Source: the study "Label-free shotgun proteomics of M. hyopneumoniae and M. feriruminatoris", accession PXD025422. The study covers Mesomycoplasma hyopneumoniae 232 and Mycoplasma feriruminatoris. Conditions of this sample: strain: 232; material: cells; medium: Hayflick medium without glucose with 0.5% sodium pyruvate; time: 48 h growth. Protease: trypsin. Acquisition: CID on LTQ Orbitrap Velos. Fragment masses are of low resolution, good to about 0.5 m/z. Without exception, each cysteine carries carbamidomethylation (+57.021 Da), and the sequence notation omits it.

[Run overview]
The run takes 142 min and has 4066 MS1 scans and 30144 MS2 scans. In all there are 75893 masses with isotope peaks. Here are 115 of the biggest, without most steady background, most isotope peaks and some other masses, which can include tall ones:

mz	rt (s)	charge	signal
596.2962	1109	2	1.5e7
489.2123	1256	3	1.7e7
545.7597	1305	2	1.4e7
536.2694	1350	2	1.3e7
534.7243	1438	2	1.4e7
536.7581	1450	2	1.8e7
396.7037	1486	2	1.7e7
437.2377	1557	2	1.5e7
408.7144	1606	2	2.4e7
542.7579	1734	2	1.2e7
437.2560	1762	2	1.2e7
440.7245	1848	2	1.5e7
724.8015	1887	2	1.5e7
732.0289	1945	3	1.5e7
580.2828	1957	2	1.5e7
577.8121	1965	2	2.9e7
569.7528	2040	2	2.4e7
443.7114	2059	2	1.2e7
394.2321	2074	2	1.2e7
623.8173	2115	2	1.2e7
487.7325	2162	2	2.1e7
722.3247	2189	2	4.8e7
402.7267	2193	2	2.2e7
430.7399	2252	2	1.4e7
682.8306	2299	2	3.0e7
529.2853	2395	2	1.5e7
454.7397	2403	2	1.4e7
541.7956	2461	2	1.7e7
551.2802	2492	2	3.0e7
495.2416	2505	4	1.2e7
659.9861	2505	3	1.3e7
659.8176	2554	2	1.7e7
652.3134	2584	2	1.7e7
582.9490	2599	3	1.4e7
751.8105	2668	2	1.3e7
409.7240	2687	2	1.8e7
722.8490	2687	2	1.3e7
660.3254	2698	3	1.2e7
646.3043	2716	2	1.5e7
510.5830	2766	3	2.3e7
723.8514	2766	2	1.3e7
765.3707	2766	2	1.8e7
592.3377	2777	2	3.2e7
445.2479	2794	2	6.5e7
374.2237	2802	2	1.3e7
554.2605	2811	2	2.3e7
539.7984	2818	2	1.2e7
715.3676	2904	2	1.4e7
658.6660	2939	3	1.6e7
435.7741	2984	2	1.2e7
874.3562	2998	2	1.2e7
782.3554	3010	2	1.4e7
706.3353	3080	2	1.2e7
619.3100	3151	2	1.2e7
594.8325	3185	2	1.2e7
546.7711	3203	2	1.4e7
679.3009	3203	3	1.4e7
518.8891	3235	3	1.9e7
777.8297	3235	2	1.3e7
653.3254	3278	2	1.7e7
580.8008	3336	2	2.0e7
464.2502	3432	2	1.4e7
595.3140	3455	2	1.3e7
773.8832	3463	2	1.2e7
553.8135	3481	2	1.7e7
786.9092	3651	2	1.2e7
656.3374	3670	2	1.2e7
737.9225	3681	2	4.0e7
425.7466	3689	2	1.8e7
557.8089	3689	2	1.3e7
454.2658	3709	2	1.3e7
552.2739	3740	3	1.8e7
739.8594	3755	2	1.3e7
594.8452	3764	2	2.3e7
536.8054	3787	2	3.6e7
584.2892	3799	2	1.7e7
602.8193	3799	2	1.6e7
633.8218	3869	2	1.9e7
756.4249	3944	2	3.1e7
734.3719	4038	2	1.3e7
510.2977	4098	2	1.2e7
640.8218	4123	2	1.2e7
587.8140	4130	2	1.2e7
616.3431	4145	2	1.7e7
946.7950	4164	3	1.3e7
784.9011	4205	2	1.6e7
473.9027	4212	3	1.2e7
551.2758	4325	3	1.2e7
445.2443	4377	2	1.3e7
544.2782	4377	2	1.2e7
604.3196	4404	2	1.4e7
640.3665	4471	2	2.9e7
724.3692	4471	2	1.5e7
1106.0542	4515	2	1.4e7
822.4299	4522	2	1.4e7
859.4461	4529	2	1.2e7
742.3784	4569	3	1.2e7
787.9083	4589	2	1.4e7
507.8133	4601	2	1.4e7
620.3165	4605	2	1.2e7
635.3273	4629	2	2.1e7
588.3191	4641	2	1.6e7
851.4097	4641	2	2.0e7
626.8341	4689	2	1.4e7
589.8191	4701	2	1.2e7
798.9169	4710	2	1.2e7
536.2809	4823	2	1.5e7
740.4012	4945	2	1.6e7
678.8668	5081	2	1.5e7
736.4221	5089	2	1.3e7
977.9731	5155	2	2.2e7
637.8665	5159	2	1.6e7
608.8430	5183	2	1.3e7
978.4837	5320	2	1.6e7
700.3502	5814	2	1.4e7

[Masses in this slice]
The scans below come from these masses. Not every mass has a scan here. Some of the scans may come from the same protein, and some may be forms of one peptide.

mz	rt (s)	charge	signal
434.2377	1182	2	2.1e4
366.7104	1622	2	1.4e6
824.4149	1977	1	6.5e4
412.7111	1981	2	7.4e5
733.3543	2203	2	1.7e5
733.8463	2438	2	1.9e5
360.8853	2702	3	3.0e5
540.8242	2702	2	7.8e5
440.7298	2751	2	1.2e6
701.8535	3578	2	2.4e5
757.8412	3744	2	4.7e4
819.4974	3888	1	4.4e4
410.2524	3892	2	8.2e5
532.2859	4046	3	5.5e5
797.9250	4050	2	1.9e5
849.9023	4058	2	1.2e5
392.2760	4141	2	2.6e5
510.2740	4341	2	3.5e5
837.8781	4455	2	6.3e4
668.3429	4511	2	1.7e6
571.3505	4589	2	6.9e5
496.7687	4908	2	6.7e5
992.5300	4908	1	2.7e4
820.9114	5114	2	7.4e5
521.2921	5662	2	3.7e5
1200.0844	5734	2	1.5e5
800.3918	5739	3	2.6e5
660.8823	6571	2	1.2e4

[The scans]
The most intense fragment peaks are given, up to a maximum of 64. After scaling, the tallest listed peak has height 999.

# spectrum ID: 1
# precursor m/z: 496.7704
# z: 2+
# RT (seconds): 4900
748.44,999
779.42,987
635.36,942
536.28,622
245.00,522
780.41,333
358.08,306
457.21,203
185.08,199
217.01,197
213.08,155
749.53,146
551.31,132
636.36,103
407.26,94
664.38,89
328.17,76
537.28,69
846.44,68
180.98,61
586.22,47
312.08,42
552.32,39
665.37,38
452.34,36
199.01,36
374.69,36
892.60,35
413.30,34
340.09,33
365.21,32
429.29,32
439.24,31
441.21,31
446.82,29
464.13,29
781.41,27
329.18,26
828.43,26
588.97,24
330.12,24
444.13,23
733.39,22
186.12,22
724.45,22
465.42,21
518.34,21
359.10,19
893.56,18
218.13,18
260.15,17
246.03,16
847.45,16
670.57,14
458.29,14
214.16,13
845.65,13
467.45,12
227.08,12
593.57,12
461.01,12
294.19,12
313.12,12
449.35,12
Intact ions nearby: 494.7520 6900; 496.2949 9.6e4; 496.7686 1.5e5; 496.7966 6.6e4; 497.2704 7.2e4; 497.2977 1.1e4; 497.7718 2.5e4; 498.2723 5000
Annotation: [(217.01, "a2"), (245.00, "b2"), (260.15, "y2"), (340.09, "b3-H2O"), (358.08, "b3"), (359.10, "b3 13C"), (374.69, "y6++"), (407.26, "y3"), (457.21, "b4"), (458.29, "b4 13C"), (518.34, "y4-H2O"), (536.28, "y4"), (537.28, "y4 13C"), (586.22, "b5"), (635.36, "y5"), (636.36, "y5 13C"), (733.39, "b6"), (748.44, "y6"), (749.53, "y6 13C"), (828.43, "b7-H2O"), (846.44, "b7"), (847.45, "b7 13C")]
Likeliest peptide: DELVEFLK, secure

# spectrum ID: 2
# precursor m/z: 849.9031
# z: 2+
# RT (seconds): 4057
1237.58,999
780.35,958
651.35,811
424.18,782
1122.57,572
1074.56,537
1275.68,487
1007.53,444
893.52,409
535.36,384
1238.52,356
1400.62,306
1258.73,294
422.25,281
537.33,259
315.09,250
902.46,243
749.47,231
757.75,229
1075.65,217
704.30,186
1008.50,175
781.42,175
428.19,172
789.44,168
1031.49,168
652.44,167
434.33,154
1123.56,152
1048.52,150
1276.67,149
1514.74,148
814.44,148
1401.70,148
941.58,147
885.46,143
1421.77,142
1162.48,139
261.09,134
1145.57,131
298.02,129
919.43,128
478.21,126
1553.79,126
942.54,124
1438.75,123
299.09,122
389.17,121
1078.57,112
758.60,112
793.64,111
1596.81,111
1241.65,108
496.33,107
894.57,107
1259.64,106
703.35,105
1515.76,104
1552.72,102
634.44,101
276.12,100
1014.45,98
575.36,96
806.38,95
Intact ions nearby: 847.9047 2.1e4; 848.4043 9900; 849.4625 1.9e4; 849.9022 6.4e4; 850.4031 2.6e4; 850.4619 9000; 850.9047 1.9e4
Annotation: [(261.09, "y2"), (424.18, "y3"), (434.33, "a4"), (537.33, "y4"), (651.35, "y5"), (652.44, "y5 13C"), (780.35, "y6"), (781.42, "y6 13C"), (793.64, "y13++"), (806.38, "b7"), (893.52, "y7"), (894.57, "y7 13C"), (902.46, "b8-NH3"), (919.43, "b8"), (1007.53, "y8"), (1008.50, "y8 13C"), (1031.49, "b9-NH3"), (1048.52, "b9"), (1122.57, "y9"), (1123.56, "y9 13C"), (1145.57, "b10-NH3"), (1162.48, "b10"), (1237.58, "y10"), (1238.52, "y10 13C"), (1275.68, "b11"), (1276.67, "b11 13C"), (1400.62, "y11"), (1401.70, "y11 13C"), (1438.75, "b12"), (1514.74, "y12"), (1515.76, "y12 13C"), (1552.72, "b13")]
Likeliest peptide: LANYDDNLENIYNK, secure

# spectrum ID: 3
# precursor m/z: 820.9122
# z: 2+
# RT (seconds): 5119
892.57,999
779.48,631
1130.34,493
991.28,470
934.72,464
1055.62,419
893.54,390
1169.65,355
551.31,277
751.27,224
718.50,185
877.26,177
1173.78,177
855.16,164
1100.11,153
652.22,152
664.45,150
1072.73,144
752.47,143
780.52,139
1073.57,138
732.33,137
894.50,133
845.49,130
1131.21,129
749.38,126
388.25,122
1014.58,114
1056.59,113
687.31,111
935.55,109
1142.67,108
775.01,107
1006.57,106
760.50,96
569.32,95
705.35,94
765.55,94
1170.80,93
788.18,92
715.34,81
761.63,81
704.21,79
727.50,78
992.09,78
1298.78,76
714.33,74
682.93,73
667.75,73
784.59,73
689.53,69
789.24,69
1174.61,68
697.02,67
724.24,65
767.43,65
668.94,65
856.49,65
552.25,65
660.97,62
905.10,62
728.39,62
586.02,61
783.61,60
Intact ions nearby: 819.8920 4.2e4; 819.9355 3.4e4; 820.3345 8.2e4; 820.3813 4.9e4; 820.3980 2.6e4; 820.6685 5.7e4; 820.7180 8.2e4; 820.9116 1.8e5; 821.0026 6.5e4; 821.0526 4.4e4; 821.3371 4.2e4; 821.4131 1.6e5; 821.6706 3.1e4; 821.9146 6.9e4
Annotation: [(388.25, "y4"), (551.31, "y5"), (552.25, "y5 13C"), (569.32, "b5-NH3"), (664.45, "y6"), (732.33, "b6-NH3"), (749.38, "b6"), (779.48, "y7"), (780.52, "y7 13C"), (845.49, "b7-NH3"), (892.57, "y8"), (893.54, "y8 13C"), (1055.62, "y9"), (1056.59, "y9 13C"), (1169.65, "y10"), (1170.80, "y10 13C"), (1298.78, "y11")]
Likeliest peptide: IDNENYIDLYGALK, secure

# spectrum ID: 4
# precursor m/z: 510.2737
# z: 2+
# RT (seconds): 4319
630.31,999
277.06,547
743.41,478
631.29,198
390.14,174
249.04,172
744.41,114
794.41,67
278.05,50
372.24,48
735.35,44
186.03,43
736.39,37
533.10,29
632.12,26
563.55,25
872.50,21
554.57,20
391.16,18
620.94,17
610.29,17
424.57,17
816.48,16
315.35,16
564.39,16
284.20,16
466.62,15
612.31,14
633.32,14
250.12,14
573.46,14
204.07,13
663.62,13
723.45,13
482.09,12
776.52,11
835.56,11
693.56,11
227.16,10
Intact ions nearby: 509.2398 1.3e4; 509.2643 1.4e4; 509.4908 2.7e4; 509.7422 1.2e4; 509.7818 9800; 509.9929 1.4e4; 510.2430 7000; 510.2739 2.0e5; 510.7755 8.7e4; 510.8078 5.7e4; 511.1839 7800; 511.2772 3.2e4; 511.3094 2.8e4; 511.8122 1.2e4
Annotation: [(186.03, "y2-H2O"), (249.04, "a2"), (277.06, "b2"), (390.14, "b3"), (391.16, "b3 13C"), (630.31, "y6"), (631.29, "y6 13C"), (743.41, "y7"), (744.41, "y7 13C"), (872.50, "y8")]
Likeliest peptide: FEIPSIEGK, secure

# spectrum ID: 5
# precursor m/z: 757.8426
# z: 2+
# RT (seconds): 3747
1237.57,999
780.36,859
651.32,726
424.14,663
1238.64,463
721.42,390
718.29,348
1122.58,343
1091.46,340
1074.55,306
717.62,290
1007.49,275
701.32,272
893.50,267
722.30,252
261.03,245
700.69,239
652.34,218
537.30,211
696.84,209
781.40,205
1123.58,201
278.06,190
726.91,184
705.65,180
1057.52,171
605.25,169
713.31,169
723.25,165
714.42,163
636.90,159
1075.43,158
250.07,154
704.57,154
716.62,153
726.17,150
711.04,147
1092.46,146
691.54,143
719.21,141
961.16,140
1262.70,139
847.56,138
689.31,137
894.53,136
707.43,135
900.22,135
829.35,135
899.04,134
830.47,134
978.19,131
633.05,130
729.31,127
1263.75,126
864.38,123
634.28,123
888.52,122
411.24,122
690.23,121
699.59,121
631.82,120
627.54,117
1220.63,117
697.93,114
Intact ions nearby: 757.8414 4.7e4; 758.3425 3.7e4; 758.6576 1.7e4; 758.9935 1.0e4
Relative to scan 2, this peptide measures about 184.12 Da lighter. Shared peaks include scan 2's y3, y4, y5, y6, y7, y8, y9 and y10. Shifted by that mass: that scan's b9 to 864.38 (b7 here), b11 to 1091.46 (b9 here).
Annotation: [(250.07, "a2"), (261.03, "b2-NH3"), (278.06, "b2"), (424.14, "y3"), (537.30, "y4"), (605.25, "b5-NH3"), (651.32, "y5"), (652.34, "y5 13C"), (718.29, "b6-NH3"), (719.21, "b6-NH3 13C"), (780.36, "y6"), (781.40, "y6 13C"), (864.38, "b7"), (893.50, "y7"), (894.53, "y7 13C"), (1007.49, "y8"), (1091.46, "b9"), (1092.46, "b9 13C"), (1122.58, "y9"), (1123.58, "y9 13C"), (1237.57, "y10"), (1238.64, "y10 13C")]
Likeliest peptide: NYDDNLENIYNK, secure

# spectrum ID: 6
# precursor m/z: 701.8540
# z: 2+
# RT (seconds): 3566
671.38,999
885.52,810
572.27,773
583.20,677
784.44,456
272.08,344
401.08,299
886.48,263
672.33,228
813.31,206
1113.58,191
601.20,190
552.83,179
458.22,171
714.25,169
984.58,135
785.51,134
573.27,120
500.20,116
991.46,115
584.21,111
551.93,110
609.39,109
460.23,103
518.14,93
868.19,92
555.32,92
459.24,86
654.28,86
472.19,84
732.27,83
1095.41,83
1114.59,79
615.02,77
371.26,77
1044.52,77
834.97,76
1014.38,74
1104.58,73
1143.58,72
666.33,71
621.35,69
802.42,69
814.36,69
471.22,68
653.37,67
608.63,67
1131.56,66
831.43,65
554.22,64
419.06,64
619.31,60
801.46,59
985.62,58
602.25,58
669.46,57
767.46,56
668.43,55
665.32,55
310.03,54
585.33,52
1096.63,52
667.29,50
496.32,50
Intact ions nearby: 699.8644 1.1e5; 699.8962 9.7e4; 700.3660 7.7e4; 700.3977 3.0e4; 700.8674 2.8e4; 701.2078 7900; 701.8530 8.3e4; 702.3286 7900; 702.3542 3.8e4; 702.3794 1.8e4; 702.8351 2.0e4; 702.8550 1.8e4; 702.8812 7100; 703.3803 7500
Annotation: [(272.08, "y2"), (371.26, "y3"), (401.08, "b3-H2O"), (419.06, "b3"), (458.22, "y4"), (500.20, "b4-H2O"), (518.14, "b4"), (554.22, "y5-H2O"), (555.32, "y5-NH3"), (572.27, "y5"), (573.27, "y5 13C"), (601.20, "b5-H2O"), (602.25, "b5-H2O 13C"), (619.31, "b5"), (653.37, "y6-H2O"), (654.28, "y6-NH3"), (671.38, "y6"), (672.33, "y6 13C"), (714.25, "b6-H2O"), (732.27, "b6"), (767.46, "y7-NH3"), (784.44, "y7"), (785.51, "y7 13C"), (813.31, "b7-H2O"), (831.43, "b7"), (885.52, "y8"), (886.48, "y8 13C"), (984.58, "y9"), (985.62, "y9 13C"), (1014.38, "b9-H2O"), (1113.58, "y10"), (1131.56, "b10")]
Likeliest peptide: ECEVTIVNSVPR, secure

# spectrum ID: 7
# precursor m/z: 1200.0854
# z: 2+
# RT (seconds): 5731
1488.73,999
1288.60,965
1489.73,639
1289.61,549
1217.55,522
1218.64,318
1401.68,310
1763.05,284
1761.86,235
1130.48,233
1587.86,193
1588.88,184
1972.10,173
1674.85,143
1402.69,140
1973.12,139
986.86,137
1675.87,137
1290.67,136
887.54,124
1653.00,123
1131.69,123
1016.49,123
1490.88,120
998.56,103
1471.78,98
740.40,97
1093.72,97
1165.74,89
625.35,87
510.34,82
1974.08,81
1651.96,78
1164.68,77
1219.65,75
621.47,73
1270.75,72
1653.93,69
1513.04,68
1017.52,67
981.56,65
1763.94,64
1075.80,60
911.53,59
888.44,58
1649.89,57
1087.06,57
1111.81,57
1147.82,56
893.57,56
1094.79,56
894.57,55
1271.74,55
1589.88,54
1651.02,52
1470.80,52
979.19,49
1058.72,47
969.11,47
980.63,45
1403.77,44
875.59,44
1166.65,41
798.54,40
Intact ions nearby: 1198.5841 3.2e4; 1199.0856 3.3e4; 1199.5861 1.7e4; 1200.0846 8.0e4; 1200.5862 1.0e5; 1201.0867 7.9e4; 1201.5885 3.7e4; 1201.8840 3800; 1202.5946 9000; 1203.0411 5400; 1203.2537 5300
Annotation: [(510.34, "y4"), (621.47, "b6-NH3"), (625.35, "y5"), (740.40, "y6"), (887.54, "y7"), (888.44, "y7 13C"), (893.57, "b9-H2O"), (911.53, "b9"), (980.63, "b10-H2O"), (981.56, "b10-NH3"), (986.86, "y18++"), (998.56, "b10"), (1016.49, "y8"), (1017.52, "y8 13C"), (1087.06, "y20++"), (1093.72, "b11-H2O"), (1111.81, "b11"), (1130.48, "y9"), (1164.68, "b12-H2O"), (1165.74, "b12-NH3"), (1166.65, "b12-NH3 13C"), (1217.55, "y10"), (1218.64, "y10 13C"), (1288.60, "y11"), (1289.61, "y11 13C"), (1401.68, "y12"), (1402.69, "y12 13C"), (1470.80, "y13-H2O"), (1471.78, "y13-NH3"), (1488.73, "y13"), (1489.73, "y13 13C"), (1513.04, "b15"), (1587.86, "y14"), (1588.88, "y14 13C"), (1674.85, "y15"), (1675.87, "y15 13C"), (1761.86, "y16"), (1763.05, "y16 13C"), (1972.10, "y18"), (1973.12, "y18 13C")]
Likeliest peptide: LINSPISSVSLASNEFDDFSEK, secure

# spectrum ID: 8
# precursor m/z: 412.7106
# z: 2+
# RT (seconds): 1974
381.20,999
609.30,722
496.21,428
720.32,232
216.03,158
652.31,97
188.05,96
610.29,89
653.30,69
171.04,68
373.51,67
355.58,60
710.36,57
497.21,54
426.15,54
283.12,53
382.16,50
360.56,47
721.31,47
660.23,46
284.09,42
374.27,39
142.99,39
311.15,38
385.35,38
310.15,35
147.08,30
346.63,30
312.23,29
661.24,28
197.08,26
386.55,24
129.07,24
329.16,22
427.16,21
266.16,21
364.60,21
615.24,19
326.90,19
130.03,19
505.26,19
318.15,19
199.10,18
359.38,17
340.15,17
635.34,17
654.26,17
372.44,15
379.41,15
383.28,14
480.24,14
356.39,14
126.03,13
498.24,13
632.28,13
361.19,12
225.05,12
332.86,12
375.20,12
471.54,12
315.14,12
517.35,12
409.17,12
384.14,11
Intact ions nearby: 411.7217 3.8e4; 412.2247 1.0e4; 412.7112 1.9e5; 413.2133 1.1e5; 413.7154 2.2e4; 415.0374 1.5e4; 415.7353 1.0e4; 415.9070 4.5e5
Annotation: [(129.07, "y1-H2O"), (147.08, "y1"), (188.05, "a2"), (216.03, "b2"), (310.15, "y2"), (311.15, "b3-H2O"), (329.16, "b3"), (381.20, "y3"), (382.16, "y3 13C"), (426.15, "b4-H2O"), (496.21, "y4"), (609.30, "y5"), (610.29, "y5 13C"), (660.23, "b6-H2O"), (710.36, "y6")]
Likeliest peptide: NTLDAYK, secure

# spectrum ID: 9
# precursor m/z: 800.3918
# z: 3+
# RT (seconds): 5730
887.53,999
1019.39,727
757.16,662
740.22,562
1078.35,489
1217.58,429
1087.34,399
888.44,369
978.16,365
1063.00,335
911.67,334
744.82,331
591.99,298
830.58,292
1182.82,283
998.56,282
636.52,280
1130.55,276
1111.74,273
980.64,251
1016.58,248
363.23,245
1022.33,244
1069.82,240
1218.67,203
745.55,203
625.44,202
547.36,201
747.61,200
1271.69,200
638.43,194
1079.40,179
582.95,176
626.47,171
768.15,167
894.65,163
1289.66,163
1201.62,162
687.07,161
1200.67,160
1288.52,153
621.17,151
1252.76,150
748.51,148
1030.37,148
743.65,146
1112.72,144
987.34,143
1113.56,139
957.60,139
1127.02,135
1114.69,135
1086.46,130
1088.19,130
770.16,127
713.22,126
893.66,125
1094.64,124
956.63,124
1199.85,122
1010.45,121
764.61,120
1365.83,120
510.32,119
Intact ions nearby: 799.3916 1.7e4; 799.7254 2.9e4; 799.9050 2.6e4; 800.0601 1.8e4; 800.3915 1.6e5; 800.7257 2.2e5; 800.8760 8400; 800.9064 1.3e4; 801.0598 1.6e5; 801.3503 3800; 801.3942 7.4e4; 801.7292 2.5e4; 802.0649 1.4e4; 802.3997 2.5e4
The same neutral mass as scan 7, in a different charge state and at about the same time. Recurring here: scan 7's y5, y6, y7, y8, y9, y10, y11 and y20++.
Annotation: [(363.23, "y3"), (510.32, "y4"), (582.95, "b12-H2O++"), (591.99, "b12++"), (625.44, "y5"), (638.43, "b6"), (740.22, "y6"), (744.82, "y13++"), (757.16, "b15++"), (830.58, "b16++"), (887.53, "y7"), (888.44, "y7 13C"), (893.66, "b9-H2O"), (894.65, "b9-NH3"), (911.67, "b9"), (980.64, "b10-H2O"), (998.56, "b10"), (1016.58, "y8"), (1019.39, "b19++"), (1030.37, "y19++"), (1063.00, "b20++"), (1087.34, "y20++"), (1111.74, "b11"), (1112.72, "b11 13C"), (1127.02, "b21++"), (1130.55, "y9"), (1182.82, "b12"), (1217.58, "y10"), (1218.67, "y10 13C"), (1288.52, "y11"), (1365.83, "b14-H2O")]
Likeliest peptide: LINSPISSVSLASNEFDDFSEK, secure

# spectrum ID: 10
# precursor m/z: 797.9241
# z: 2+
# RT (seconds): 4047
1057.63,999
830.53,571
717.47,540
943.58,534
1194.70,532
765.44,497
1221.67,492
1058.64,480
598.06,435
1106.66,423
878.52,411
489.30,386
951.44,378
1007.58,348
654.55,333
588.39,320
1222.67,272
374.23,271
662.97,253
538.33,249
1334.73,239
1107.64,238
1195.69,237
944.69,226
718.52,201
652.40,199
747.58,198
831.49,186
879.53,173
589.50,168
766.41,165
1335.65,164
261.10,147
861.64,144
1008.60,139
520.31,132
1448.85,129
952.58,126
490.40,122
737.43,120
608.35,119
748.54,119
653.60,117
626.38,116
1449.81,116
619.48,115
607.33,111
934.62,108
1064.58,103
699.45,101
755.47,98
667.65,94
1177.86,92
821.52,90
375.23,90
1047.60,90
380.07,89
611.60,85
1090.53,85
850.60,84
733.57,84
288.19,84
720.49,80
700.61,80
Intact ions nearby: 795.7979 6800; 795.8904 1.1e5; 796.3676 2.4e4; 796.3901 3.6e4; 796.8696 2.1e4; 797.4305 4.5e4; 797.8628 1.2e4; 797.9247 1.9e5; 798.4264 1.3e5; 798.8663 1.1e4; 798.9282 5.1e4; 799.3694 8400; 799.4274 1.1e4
Annotation: [(261.10, "y2"), (288.19, "b3"), (374.23, "y3"), (375.23, "y3 13C"), (489.30, "y4"), (490.40, "y4 13C"), (520.31, "b5-H2O"), (538.33, "b5"), (588.39, "y5"), (598.06, "y10++"), (611.60, "b11++"), (652.40, "b6"), (654.55, "y11++"), (699.45, "y6-H2O"), (717.47, "y6"), (718.52, "y6 13C"), (737.43, "a7"), (747.58, "y13++ or b7-H2O"), (765.44, "b7"), (766.41, "b7 13C"), (830.53, "y7"), (831.49, "y7 13C"), (878.52, "b8"), (879.53, "b8 13C"), (943.58, "y8"), (944.69, "y8 13C"), (1007.58, "b9"), (1008.60, "b9 13C"), (1057.63, "y9"), (1058.64, "y9 13C"), (1106.66, "b10"), (1107.64, "b10 13C"), (1194.70, "y10"), (1195.69, "y10 13C"), (1221.67, "b11"), (1222.67, "b11 13C"), (1334.73, "b12"), (1335.65, "b12 13C"), (1448.85, "b13"), (1449.81, "b13 13C")]
Likeliest peptide: TGEIHNLIEVDINK, secure

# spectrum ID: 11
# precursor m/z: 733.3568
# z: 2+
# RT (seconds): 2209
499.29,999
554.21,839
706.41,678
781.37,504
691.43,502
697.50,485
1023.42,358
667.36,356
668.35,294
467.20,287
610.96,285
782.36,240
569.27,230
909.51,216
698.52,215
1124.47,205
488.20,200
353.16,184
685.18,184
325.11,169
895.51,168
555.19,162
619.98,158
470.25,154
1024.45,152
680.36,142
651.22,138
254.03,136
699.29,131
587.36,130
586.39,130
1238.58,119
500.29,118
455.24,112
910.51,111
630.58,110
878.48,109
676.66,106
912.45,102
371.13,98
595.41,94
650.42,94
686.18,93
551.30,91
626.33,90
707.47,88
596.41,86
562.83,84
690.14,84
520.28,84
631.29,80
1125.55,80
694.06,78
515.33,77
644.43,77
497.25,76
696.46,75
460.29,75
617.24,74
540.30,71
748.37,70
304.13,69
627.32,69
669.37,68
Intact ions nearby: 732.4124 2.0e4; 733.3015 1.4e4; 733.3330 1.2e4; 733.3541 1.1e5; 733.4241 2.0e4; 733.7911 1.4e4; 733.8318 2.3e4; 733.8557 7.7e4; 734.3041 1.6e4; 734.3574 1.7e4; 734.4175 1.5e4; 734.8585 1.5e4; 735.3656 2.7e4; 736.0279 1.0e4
Annotation: [(304.13, "y2"), (325.11, "b3-NH3"), (455.24, "y7++"), (467.20, "y3"), (540.30, "b5-NH3"), (554.21, "y4"), (555.19, "y4 13C"), (562.83, "y9++"), (619.98, "y10++"), (667.36, "y5"), (685.18, "b6"), (686.18, "b6 13C"), (781.37, "y6"), (909.51, "y7"), (910.51, "y7 13C"), (912.45, "b8"), (1023.42, "y8"), (1024.45, "y8 13C"), (1124.47, "y9"), (1125.55, "y9 13C"), (1238.58, "y10")]
Likeliest peptide: LNNTNQNLSYER, secure

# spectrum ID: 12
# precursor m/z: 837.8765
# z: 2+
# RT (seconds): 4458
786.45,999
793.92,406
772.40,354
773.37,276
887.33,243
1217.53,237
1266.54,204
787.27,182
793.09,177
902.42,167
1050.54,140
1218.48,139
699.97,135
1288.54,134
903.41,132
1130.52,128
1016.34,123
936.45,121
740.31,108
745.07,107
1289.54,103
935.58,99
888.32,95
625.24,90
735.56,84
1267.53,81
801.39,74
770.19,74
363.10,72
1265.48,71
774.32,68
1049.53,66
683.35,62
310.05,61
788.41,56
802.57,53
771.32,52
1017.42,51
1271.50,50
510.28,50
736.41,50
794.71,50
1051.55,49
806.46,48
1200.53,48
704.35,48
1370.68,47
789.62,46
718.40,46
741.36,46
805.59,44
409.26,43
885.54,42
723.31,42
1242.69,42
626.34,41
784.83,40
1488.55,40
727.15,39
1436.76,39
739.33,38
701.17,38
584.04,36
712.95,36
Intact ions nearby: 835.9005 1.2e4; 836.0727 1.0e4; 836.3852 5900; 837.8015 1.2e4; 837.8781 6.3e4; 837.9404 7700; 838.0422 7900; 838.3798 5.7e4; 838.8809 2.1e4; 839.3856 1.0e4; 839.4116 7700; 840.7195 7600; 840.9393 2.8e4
Relative to scan 9, the neutral mass is about 724.42 Da lighter. Shared peaks include that scan's y5, y6, y7, y8, y9, y10, y11 and y13++.
Annotation: [(363.10, "y3"), (510.28, "y4"), (625.24, "y5"), (626.34, "y5 13C"), (723.31, "y6-NH3"), (740.31, "y6"), (741.36, "y6 13C"), (745.07, "y13++"), (788.41, "b8"), (887.33, "y7"), (888.32, "y7 13C"), (935.58, "b9"), (1016.34, "y8"), (1017.42, "y8 13C"), (1050.54, "b10"), (1051.55, "b10 13C"), (1130.52, "y9"), (1200.53, "y10-NH3"), (1217.53, "y10"), (1218.48, "y10 13C"), (1271.50, "y11-NH3"), (1288.54, "y11"), (1289.54, "y11 13C"), (1488.55, "y13")]
Likeliest peptide: SVSLASNEFDDFSEK, secure

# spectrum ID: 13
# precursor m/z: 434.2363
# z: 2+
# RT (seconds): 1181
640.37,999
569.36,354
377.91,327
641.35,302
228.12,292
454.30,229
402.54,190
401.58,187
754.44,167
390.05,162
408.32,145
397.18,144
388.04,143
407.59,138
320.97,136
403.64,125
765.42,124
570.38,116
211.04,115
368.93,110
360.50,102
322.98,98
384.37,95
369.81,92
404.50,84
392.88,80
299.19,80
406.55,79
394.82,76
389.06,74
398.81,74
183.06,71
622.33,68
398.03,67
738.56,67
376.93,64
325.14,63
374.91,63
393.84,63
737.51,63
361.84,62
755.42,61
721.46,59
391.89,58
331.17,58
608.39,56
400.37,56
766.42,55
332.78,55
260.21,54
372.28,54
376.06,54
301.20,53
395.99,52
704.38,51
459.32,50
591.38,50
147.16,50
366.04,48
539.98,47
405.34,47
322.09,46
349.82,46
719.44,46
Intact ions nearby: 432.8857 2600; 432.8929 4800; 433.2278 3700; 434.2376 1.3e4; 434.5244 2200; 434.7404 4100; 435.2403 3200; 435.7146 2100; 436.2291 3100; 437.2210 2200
Annotation: [(147.16, "y1"), (211.04, "b2-NH3"), (228.12, "b2"), (260.21, "y2"), (299.19, "b3"), (320.97, "y6++"), (377.91, "y7++"), (397.18, "y3 or b4-NH3"), (454.30, "y4"), (569.36, "y5"), (570.38, "y5 13C"), (608.39, "b6"), (622.33, "y6-H2O"), (640.37, "y6"), (641.35, "y6 13C"), (704.38, "b7-NH3"), (721.46, "b7"), (754.44, "y7"), (755.42, "y7 13C")]
Likeliest peptide: LNADGHIK, secure

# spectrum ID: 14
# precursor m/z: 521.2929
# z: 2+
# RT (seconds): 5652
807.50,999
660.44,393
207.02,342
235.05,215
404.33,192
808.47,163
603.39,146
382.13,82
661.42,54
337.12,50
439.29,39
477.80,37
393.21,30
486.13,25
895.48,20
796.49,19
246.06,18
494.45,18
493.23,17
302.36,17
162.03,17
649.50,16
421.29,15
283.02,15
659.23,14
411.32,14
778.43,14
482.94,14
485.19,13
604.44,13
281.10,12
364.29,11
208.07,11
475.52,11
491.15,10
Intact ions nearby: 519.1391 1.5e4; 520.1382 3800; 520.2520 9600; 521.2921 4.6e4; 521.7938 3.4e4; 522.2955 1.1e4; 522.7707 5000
Annotation: [(207.02, "a2"), (235.05, "b2"), (382.13, "b3"), (393.21, "y3"), (404.33, "y7++"), (439.29, "b4"), (477.80, "y8++"), (603.39, "y5"), (604.44, "y5 13C"), (660.44, "y6"), (661.42, "y6 13C"), (807.50, "y7"), (808.47, "y7 13C"), (895.48, "b8")]
Likeliest peptide: SFFGPLFVK, secure

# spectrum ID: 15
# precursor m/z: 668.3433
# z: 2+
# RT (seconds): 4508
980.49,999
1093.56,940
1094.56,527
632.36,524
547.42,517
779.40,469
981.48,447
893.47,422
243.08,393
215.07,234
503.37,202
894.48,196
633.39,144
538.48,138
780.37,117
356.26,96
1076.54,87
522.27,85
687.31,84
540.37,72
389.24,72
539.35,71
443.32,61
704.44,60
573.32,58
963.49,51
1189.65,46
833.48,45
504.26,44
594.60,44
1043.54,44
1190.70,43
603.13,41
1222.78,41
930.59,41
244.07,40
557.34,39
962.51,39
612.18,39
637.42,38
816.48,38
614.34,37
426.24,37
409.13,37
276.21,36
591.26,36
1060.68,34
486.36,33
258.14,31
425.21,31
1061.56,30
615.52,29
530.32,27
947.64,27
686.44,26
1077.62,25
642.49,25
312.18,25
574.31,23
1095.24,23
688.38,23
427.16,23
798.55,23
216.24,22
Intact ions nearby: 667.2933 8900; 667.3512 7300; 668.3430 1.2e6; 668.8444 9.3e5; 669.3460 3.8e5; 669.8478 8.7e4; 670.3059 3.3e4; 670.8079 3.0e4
Annotation: [(215.07, "a2"), (243.08, "b2"), (258.14, "y2-H2O"), (276.21, "y2"), (356.26, "b3"), (389.24, "y3"), (425.21, "b4-H2O"), (443.32, "b4"), (486.36, "y4-NH3"), (503.37, "y4"), (504.26, "y4 13C"), (538.48, "y9-H2O++"), (540.37, "b5-NH3"), (547.42, "y9++"), (557.34, "b5"), (614.34, "y5-H2O"), (632.36, "y5"), (633.39, "y5 13C"), (686.44, "b6-H2O"), (687.31, "b6-NH3"), (688.38, "b6-NH3 13C"), (704.44, "b6"), (779.40, "y6"), (780.37, "y6 13C"), (816.48, "b7-NH3"), (833.48, "b7"), (893.47, "y7"), (894.48, "y7 13C"), (962.51, "y8-H2O"), (963.49, "y8-NH3"), (980.49, "y8"), (981.48, "y8 13C"), (1043.54, "b9-NH3"), (1060.68, "b9"), (1076.54, "y9-NH3"), (1077.62, "y9-NH3 13C"), (1093.56, "y9"), (1094.56, "y9 13C"), (1189.65, "b10"), (1190.70, "b10 13C")]
Likeliest peptide: LEISNFENLEK, secure

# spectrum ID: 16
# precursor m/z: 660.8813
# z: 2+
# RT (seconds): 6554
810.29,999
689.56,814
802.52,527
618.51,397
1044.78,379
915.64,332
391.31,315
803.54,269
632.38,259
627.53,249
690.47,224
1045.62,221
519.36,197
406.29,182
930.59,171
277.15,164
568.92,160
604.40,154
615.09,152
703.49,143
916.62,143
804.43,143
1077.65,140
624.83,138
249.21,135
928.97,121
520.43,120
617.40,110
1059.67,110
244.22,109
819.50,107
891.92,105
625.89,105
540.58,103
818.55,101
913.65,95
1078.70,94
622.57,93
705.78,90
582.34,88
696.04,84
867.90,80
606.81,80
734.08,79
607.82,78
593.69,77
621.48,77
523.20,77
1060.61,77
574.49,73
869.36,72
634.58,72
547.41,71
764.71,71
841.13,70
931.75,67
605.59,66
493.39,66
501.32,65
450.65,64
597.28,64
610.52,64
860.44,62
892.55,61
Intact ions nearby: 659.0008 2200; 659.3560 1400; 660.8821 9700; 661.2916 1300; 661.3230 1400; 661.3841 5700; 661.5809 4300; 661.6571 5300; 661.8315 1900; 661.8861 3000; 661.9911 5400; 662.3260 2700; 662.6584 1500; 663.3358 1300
Annotation: [(244.22, "y2"), (249.21, "a2"), (277.15, "b2"), (391.31, "y3"), (406.29, "b3"), (501.32, "b4-H2O"), (519.36, "b4"), (604.40, "a5"), (618.51, "y5"), (632.38, "b5"), (689.56, "y6"), (690.47, "y6 13C"), (703.49, "b6"), (802.52, "y7"), (803.54, "y7 13C"), (913.65, "b8-NH3"), (915.64, "y8"), (916.62, "y8 13C"), (930.59, "b8"), (931.75, "b8 13C"), (1044.78, "y9"), (1045.62, "y9 13C"), (1059.67, "b9-H2O"), (1077.65, "b9"), (1078.70, "b9 13C")]
Likeliest peptide: YLELLANIFPK, secure

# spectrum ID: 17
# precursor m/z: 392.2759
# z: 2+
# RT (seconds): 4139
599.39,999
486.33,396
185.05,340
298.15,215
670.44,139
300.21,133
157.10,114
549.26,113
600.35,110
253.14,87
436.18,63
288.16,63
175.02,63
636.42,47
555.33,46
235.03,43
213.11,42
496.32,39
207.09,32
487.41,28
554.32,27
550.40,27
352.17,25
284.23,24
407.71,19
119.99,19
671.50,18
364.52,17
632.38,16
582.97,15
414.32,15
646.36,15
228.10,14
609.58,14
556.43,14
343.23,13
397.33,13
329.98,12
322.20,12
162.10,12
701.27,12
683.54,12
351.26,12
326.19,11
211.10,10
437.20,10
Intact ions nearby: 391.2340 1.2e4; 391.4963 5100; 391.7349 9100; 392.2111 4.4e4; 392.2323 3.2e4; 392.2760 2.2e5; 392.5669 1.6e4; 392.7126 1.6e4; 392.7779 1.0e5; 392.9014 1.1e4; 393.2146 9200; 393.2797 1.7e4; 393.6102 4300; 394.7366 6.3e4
Annotation: [(157.10, "a2 or y1-H2O"), (175.02, "y1"), (185.05, "b2"), (288.16, "y2"), (298.15, "b3"), (300.21, "y5++"), (486.33, "y4"), (487.41, "y4 13C"), (496.32, "b5"), (599.39, "y5"), (600.35, "y5 13C"), (670.44, "y6"), (671.50, "y6 13C")]
Likeliest peptide: IALVVLR, secure

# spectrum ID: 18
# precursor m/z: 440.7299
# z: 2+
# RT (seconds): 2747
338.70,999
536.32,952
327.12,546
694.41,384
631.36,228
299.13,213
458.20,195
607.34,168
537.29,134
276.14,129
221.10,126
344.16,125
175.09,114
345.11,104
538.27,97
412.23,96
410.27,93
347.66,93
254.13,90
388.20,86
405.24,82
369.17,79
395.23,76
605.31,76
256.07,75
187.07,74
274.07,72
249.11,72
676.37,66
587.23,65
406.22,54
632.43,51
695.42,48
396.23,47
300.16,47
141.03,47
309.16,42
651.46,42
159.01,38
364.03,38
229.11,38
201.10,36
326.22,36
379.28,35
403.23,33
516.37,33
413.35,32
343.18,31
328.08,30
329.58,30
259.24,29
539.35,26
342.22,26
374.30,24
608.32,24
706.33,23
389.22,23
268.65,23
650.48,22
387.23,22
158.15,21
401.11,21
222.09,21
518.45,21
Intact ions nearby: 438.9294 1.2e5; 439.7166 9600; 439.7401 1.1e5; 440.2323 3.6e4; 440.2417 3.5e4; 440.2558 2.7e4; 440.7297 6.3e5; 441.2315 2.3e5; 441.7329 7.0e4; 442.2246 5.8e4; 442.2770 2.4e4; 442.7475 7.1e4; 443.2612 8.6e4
Annotation: [(159.01, "a2"), (175.09, "y1"), (187.07, "b2"), (256.07, "b3-H2O"), (274.07, "b3"), (276.14, "y2"), (327.12, "b4-H2O"), (338.70, "y6-H2O++"), (347.66, "y6++"), (405.24, "y3-H2O or y7++"), (458.20, "b5"), (536.32, "y4"), (537.29, "y4 13C"), (587.23, "b6-H2O"), (605.31, "b6"), (607.34, "y5"), (608.32, "y5 13C"), (676.37, "y6-H2O"), (694.41, "y6"), (695.42, "y6 13C"), (706.33, "b7")]
Likeliest peptide: ADSALFTR, secure

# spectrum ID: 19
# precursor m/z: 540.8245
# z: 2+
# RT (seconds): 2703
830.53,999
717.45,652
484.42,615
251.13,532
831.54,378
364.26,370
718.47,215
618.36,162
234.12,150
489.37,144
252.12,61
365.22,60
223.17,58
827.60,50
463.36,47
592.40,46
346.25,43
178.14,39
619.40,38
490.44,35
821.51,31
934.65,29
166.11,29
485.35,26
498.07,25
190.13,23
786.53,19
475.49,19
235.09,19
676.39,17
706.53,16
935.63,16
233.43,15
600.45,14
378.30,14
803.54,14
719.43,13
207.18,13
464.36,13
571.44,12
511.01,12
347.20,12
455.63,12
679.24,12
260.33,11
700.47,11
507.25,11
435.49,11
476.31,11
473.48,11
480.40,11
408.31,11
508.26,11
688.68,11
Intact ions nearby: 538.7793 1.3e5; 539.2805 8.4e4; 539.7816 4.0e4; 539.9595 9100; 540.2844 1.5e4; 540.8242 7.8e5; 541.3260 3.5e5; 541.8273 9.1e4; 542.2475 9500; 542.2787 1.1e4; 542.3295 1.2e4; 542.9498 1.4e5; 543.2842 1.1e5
Annotation: [(223.17, "a2"), (234.12, "b2-NH3"), (251.13, "b2"), (346.25, "b3-H2O"), (364.26, "b3"), (365.22, "b3 13C"), (463.36, "b4"), (464.36, "b4 13C"), (484.42, "y8++"), (489.37, "y4"), (490.44, "y4 13C"), (592.40, "b5"), (618.36, "y5"), (619.40, "y5 13C"), (717.45, "y6"), (718.47, "y6 13C"), (821.51, "b7"), (830.53, "y7"), (831.54, "y7 13C"), (934.65, "b8"), (935.63, "b8 13C")]
Likeliest peptide: LHIVETQLK, secure

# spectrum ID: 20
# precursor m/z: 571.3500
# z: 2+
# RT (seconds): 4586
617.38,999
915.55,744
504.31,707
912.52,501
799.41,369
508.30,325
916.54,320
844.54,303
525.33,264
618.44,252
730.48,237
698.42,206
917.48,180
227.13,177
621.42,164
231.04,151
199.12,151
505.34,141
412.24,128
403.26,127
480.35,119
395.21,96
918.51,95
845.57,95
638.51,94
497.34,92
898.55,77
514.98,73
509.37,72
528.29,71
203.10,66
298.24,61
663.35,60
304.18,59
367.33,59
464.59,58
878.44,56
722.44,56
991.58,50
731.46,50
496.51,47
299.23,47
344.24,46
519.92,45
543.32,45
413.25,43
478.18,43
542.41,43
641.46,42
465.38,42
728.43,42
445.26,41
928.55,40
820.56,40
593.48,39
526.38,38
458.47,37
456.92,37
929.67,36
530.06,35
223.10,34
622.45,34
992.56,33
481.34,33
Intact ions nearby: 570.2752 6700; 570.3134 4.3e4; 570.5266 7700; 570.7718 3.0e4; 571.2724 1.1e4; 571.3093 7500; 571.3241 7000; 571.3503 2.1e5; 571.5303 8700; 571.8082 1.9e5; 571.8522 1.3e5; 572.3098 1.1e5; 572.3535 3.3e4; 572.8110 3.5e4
Annotation: [(199.12, "a2"), (227.13, "b2"), (298.24, "b3"), (304.18, "y2"), (395.21, "b4-NH3"), (403.26, "y3"), (412.24, "b4"), (413.25, "b4 13C"), (497.34, "a5"), (504.31, "y4"), (505.34, "y4 13C"), (508.30, "b5-NH3"), (509.37, "b5-NH3 13C"), (525.33, "b5"), (526.38, "b5 13C"), (617.38, "y5"), (618.44, "y5 13C"), (621.42, "b6-NH3"), (622.45, "b6-NH3 13C"), (638.51, "b6"), (722.44, "b7-NH3"), (730.48, "y6"), (731.46, "y6 13C"), (820.56, "b8-H2O"), (844.54, "y7"), (845.57, "y7 13C"), (898.55, "y8-NH3"), (915.55, "y8"), (916.54, "y8 13C")]
Likeliest peptide: LLANLITVER, secure

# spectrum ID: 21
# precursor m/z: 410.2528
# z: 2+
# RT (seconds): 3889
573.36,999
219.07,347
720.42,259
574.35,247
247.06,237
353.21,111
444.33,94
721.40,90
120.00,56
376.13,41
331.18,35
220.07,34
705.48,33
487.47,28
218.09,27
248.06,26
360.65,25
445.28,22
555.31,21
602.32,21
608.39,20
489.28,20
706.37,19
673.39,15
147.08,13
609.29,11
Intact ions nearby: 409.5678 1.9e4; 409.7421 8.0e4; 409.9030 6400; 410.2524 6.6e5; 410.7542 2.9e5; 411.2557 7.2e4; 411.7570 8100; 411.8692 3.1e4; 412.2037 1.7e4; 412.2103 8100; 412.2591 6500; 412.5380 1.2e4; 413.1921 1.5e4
Annotation: [(120.00, "immonium F"), (147.08, "y1"), (218.09, "y2"), (219.07, "a2"), (247.06, "b2"), (331.18, "y3"), (360.65, "y6++"), (376.13, "b3"), (444.33, "y4"), (445.28, "y4 13C"), (489.28, "b4"), (555.31, "y5-H2O"), (573.36, "y5"), (574.35, "y5 13C"), (602.32, "b5"), (673.39, "b6"), (720.42, "y6"), (721.40, "y6 13C")]
Likeliest peptide: VFEILAK, secure

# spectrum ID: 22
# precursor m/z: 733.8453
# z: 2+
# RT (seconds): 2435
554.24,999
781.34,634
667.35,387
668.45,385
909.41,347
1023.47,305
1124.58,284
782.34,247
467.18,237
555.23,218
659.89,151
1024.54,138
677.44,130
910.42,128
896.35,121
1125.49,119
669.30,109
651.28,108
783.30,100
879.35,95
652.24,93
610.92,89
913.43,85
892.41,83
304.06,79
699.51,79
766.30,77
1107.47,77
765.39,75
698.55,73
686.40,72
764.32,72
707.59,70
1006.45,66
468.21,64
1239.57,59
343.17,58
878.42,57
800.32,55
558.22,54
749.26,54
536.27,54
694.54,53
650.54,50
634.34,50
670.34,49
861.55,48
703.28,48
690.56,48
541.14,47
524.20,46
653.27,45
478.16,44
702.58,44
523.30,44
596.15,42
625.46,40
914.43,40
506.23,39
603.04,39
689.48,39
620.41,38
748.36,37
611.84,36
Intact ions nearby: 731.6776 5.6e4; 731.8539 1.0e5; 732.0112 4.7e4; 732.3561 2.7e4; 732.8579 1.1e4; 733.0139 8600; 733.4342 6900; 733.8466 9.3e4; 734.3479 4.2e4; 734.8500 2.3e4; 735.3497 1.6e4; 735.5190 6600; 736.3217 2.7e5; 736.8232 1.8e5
Relative to scan 11, the neutral mass is about 0.98 Da heavier. The peaks in common include that scan's y3, y4, y5, y6, y7, y8, y9 and y10++.
Annotation: [(304.06, "y2"), (343.17, "b3"), (467.18, "y3"), (468.21, "y3 13C"), (536.27, "y4-H2O"), (541.14, "b5-NH3"), (554.24, "y4"), (555.23, "y4 13C"), (558.22, "b5"), (620.41, "y10++"), (667.35, "y5"), (677.44, "y11++"), (686.40, "b6"), (764.32, "y6-NH3"), (781.34, "y6"), (800.32, "b7"), (892.41, "y7-NH3"), (896.35, "b8-NH3"), (909.41, "y7"), (910.42, "y7 13C"), (913.43, "b8"), (914.43, "b8 13C"), (1006.45, "y8-NH3"), (1023.47, "y8"), (1024.54, "y8 13C"), (1107.47, "y9-NH3"), (1124.58, "y9"), (1125.49, "y9 13C"), (1239.57, "y10")]
Likeliest peptide: LNN[+0.9840]TNQNLSYER, probable; else LN[+0.9840]NTNQNLSYER, outside chance
Positional isomers that this scan does not fully resolve.

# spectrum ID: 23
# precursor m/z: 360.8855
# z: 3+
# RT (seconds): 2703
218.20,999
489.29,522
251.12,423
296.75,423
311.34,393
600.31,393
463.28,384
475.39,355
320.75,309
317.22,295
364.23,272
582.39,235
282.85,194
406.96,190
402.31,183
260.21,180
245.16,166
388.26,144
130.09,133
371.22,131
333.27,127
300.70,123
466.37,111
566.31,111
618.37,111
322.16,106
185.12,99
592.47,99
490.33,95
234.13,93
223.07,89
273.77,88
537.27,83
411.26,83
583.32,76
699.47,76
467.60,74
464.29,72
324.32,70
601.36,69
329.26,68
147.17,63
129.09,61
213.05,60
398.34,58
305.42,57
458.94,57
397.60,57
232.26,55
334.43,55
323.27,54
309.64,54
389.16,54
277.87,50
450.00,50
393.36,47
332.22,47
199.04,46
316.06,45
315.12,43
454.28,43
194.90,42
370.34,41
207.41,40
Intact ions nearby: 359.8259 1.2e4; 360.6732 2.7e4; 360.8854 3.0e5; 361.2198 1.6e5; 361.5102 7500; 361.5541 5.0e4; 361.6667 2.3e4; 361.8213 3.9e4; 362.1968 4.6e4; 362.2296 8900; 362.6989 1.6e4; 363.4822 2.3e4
Same neutral mass as scan 19, in a different charge state and at about the same time. Shared peaks include scan 19's b2, b3, b4, b5, y4 and y5.
Annotation: [(129.09, "y1-H2O"), (130.09, "y1-NH3"), (147.17, "y1"), (223.07, "a2 or b4-H2O++"), (232.26, "b4++"), (245.16, "y4++"), (251.12, "b2"), (260.21, "y2"), (296.75, "b5++"), (300.70, "y5-H2O++"), (309.64, "y5++"), (364.23, "b3"), (371.22, "y3-NH3"), (388.26, "y3"), (389.16, "y3 13C"), (402.31, "b7-H2O++"), (411.26, "b7++"), (463.28, "b4"), (464.29, "b4 13C"), (489.29, "y4"), (490.33, "y4 13C"), (592.47, "b5"), (618.37, "y5")]
Likeliest peptide: LHIVETQLK, secure

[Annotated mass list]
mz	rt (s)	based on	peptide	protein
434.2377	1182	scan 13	LNADGHIK	mhp611
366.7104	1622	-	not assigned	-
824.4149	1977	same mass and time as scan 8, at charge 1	NTLDAYK	mhp611
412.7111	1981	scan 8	NTLDAYK	mhp611
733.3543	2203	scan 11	LNNTNQNLSYER	mhp611
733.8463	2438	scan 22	LNN[+0.9840]TNQNLSYER (site uncertain)	mhp611
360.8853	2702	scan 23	LHIVETQLK	mhp611
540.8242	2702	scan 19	LHIVETQLK	mhp611
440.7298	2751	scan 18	ADSALFTR	mhp611
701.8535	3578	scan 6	ECEVTIVNSVPR	mhp611
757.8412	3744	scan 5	NYDDNLENIYNK	mhp611
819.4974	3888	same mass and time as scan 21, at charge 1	VFEILAK	mhp611
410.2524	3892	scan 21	VFEILAK	mhp611
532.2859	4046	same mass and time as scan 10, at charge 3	TGEIHNLIEVDINK	mhp611
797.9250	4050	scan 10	TGEIHNLIEVDINK	mhp611
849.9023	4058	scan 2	LANYDDNLENIYNK	mhp611
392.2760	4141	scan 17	IALVVLR	mhp611
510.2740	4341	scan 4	FEIPSIEGK	mhp611
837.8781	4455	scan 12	SVSLASNEFDDFSEK	mhp611
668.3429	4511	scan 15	LEISNFENLEK	mhp611
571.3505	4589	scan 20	LLANLITVER	mhp611
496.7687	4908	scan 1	DELVEFLK	mhp611
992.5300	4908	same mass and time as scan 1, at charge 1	DELVEFLK	mhp611
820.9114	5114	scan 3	IDNENYIDLYGALK	mhp611
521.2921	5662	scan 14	SFFGPLFVK	mhp611
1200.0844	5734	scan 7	LINSPISSVSLASNEFDDFSEK	mhp611
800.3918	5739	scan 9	LINSPISSVSLASNEFDDFSEK	mhp611
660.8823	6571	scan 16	YLELLANIFPK	mhp611

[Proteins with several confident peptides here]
- Scans 1, 2, 3, 4, 5, 6, 7, 8, 9, 10, 11, 12, 13, 14, 15, 16, 17, 18, 19, 20, 21, 22 and 23: 20 peptides of ABC transporter ATP binding protein (mhp611, Q5ZZU6, Mesomycoplasma hyopneumoniae). These scans cover residues 16-59, 66-87, 95-102, 176-204, 246-254, 294-307, 384-390, 447-457, 463-469, 509-517, 545-558, 562-572 and 598-604 of its 1066 residues.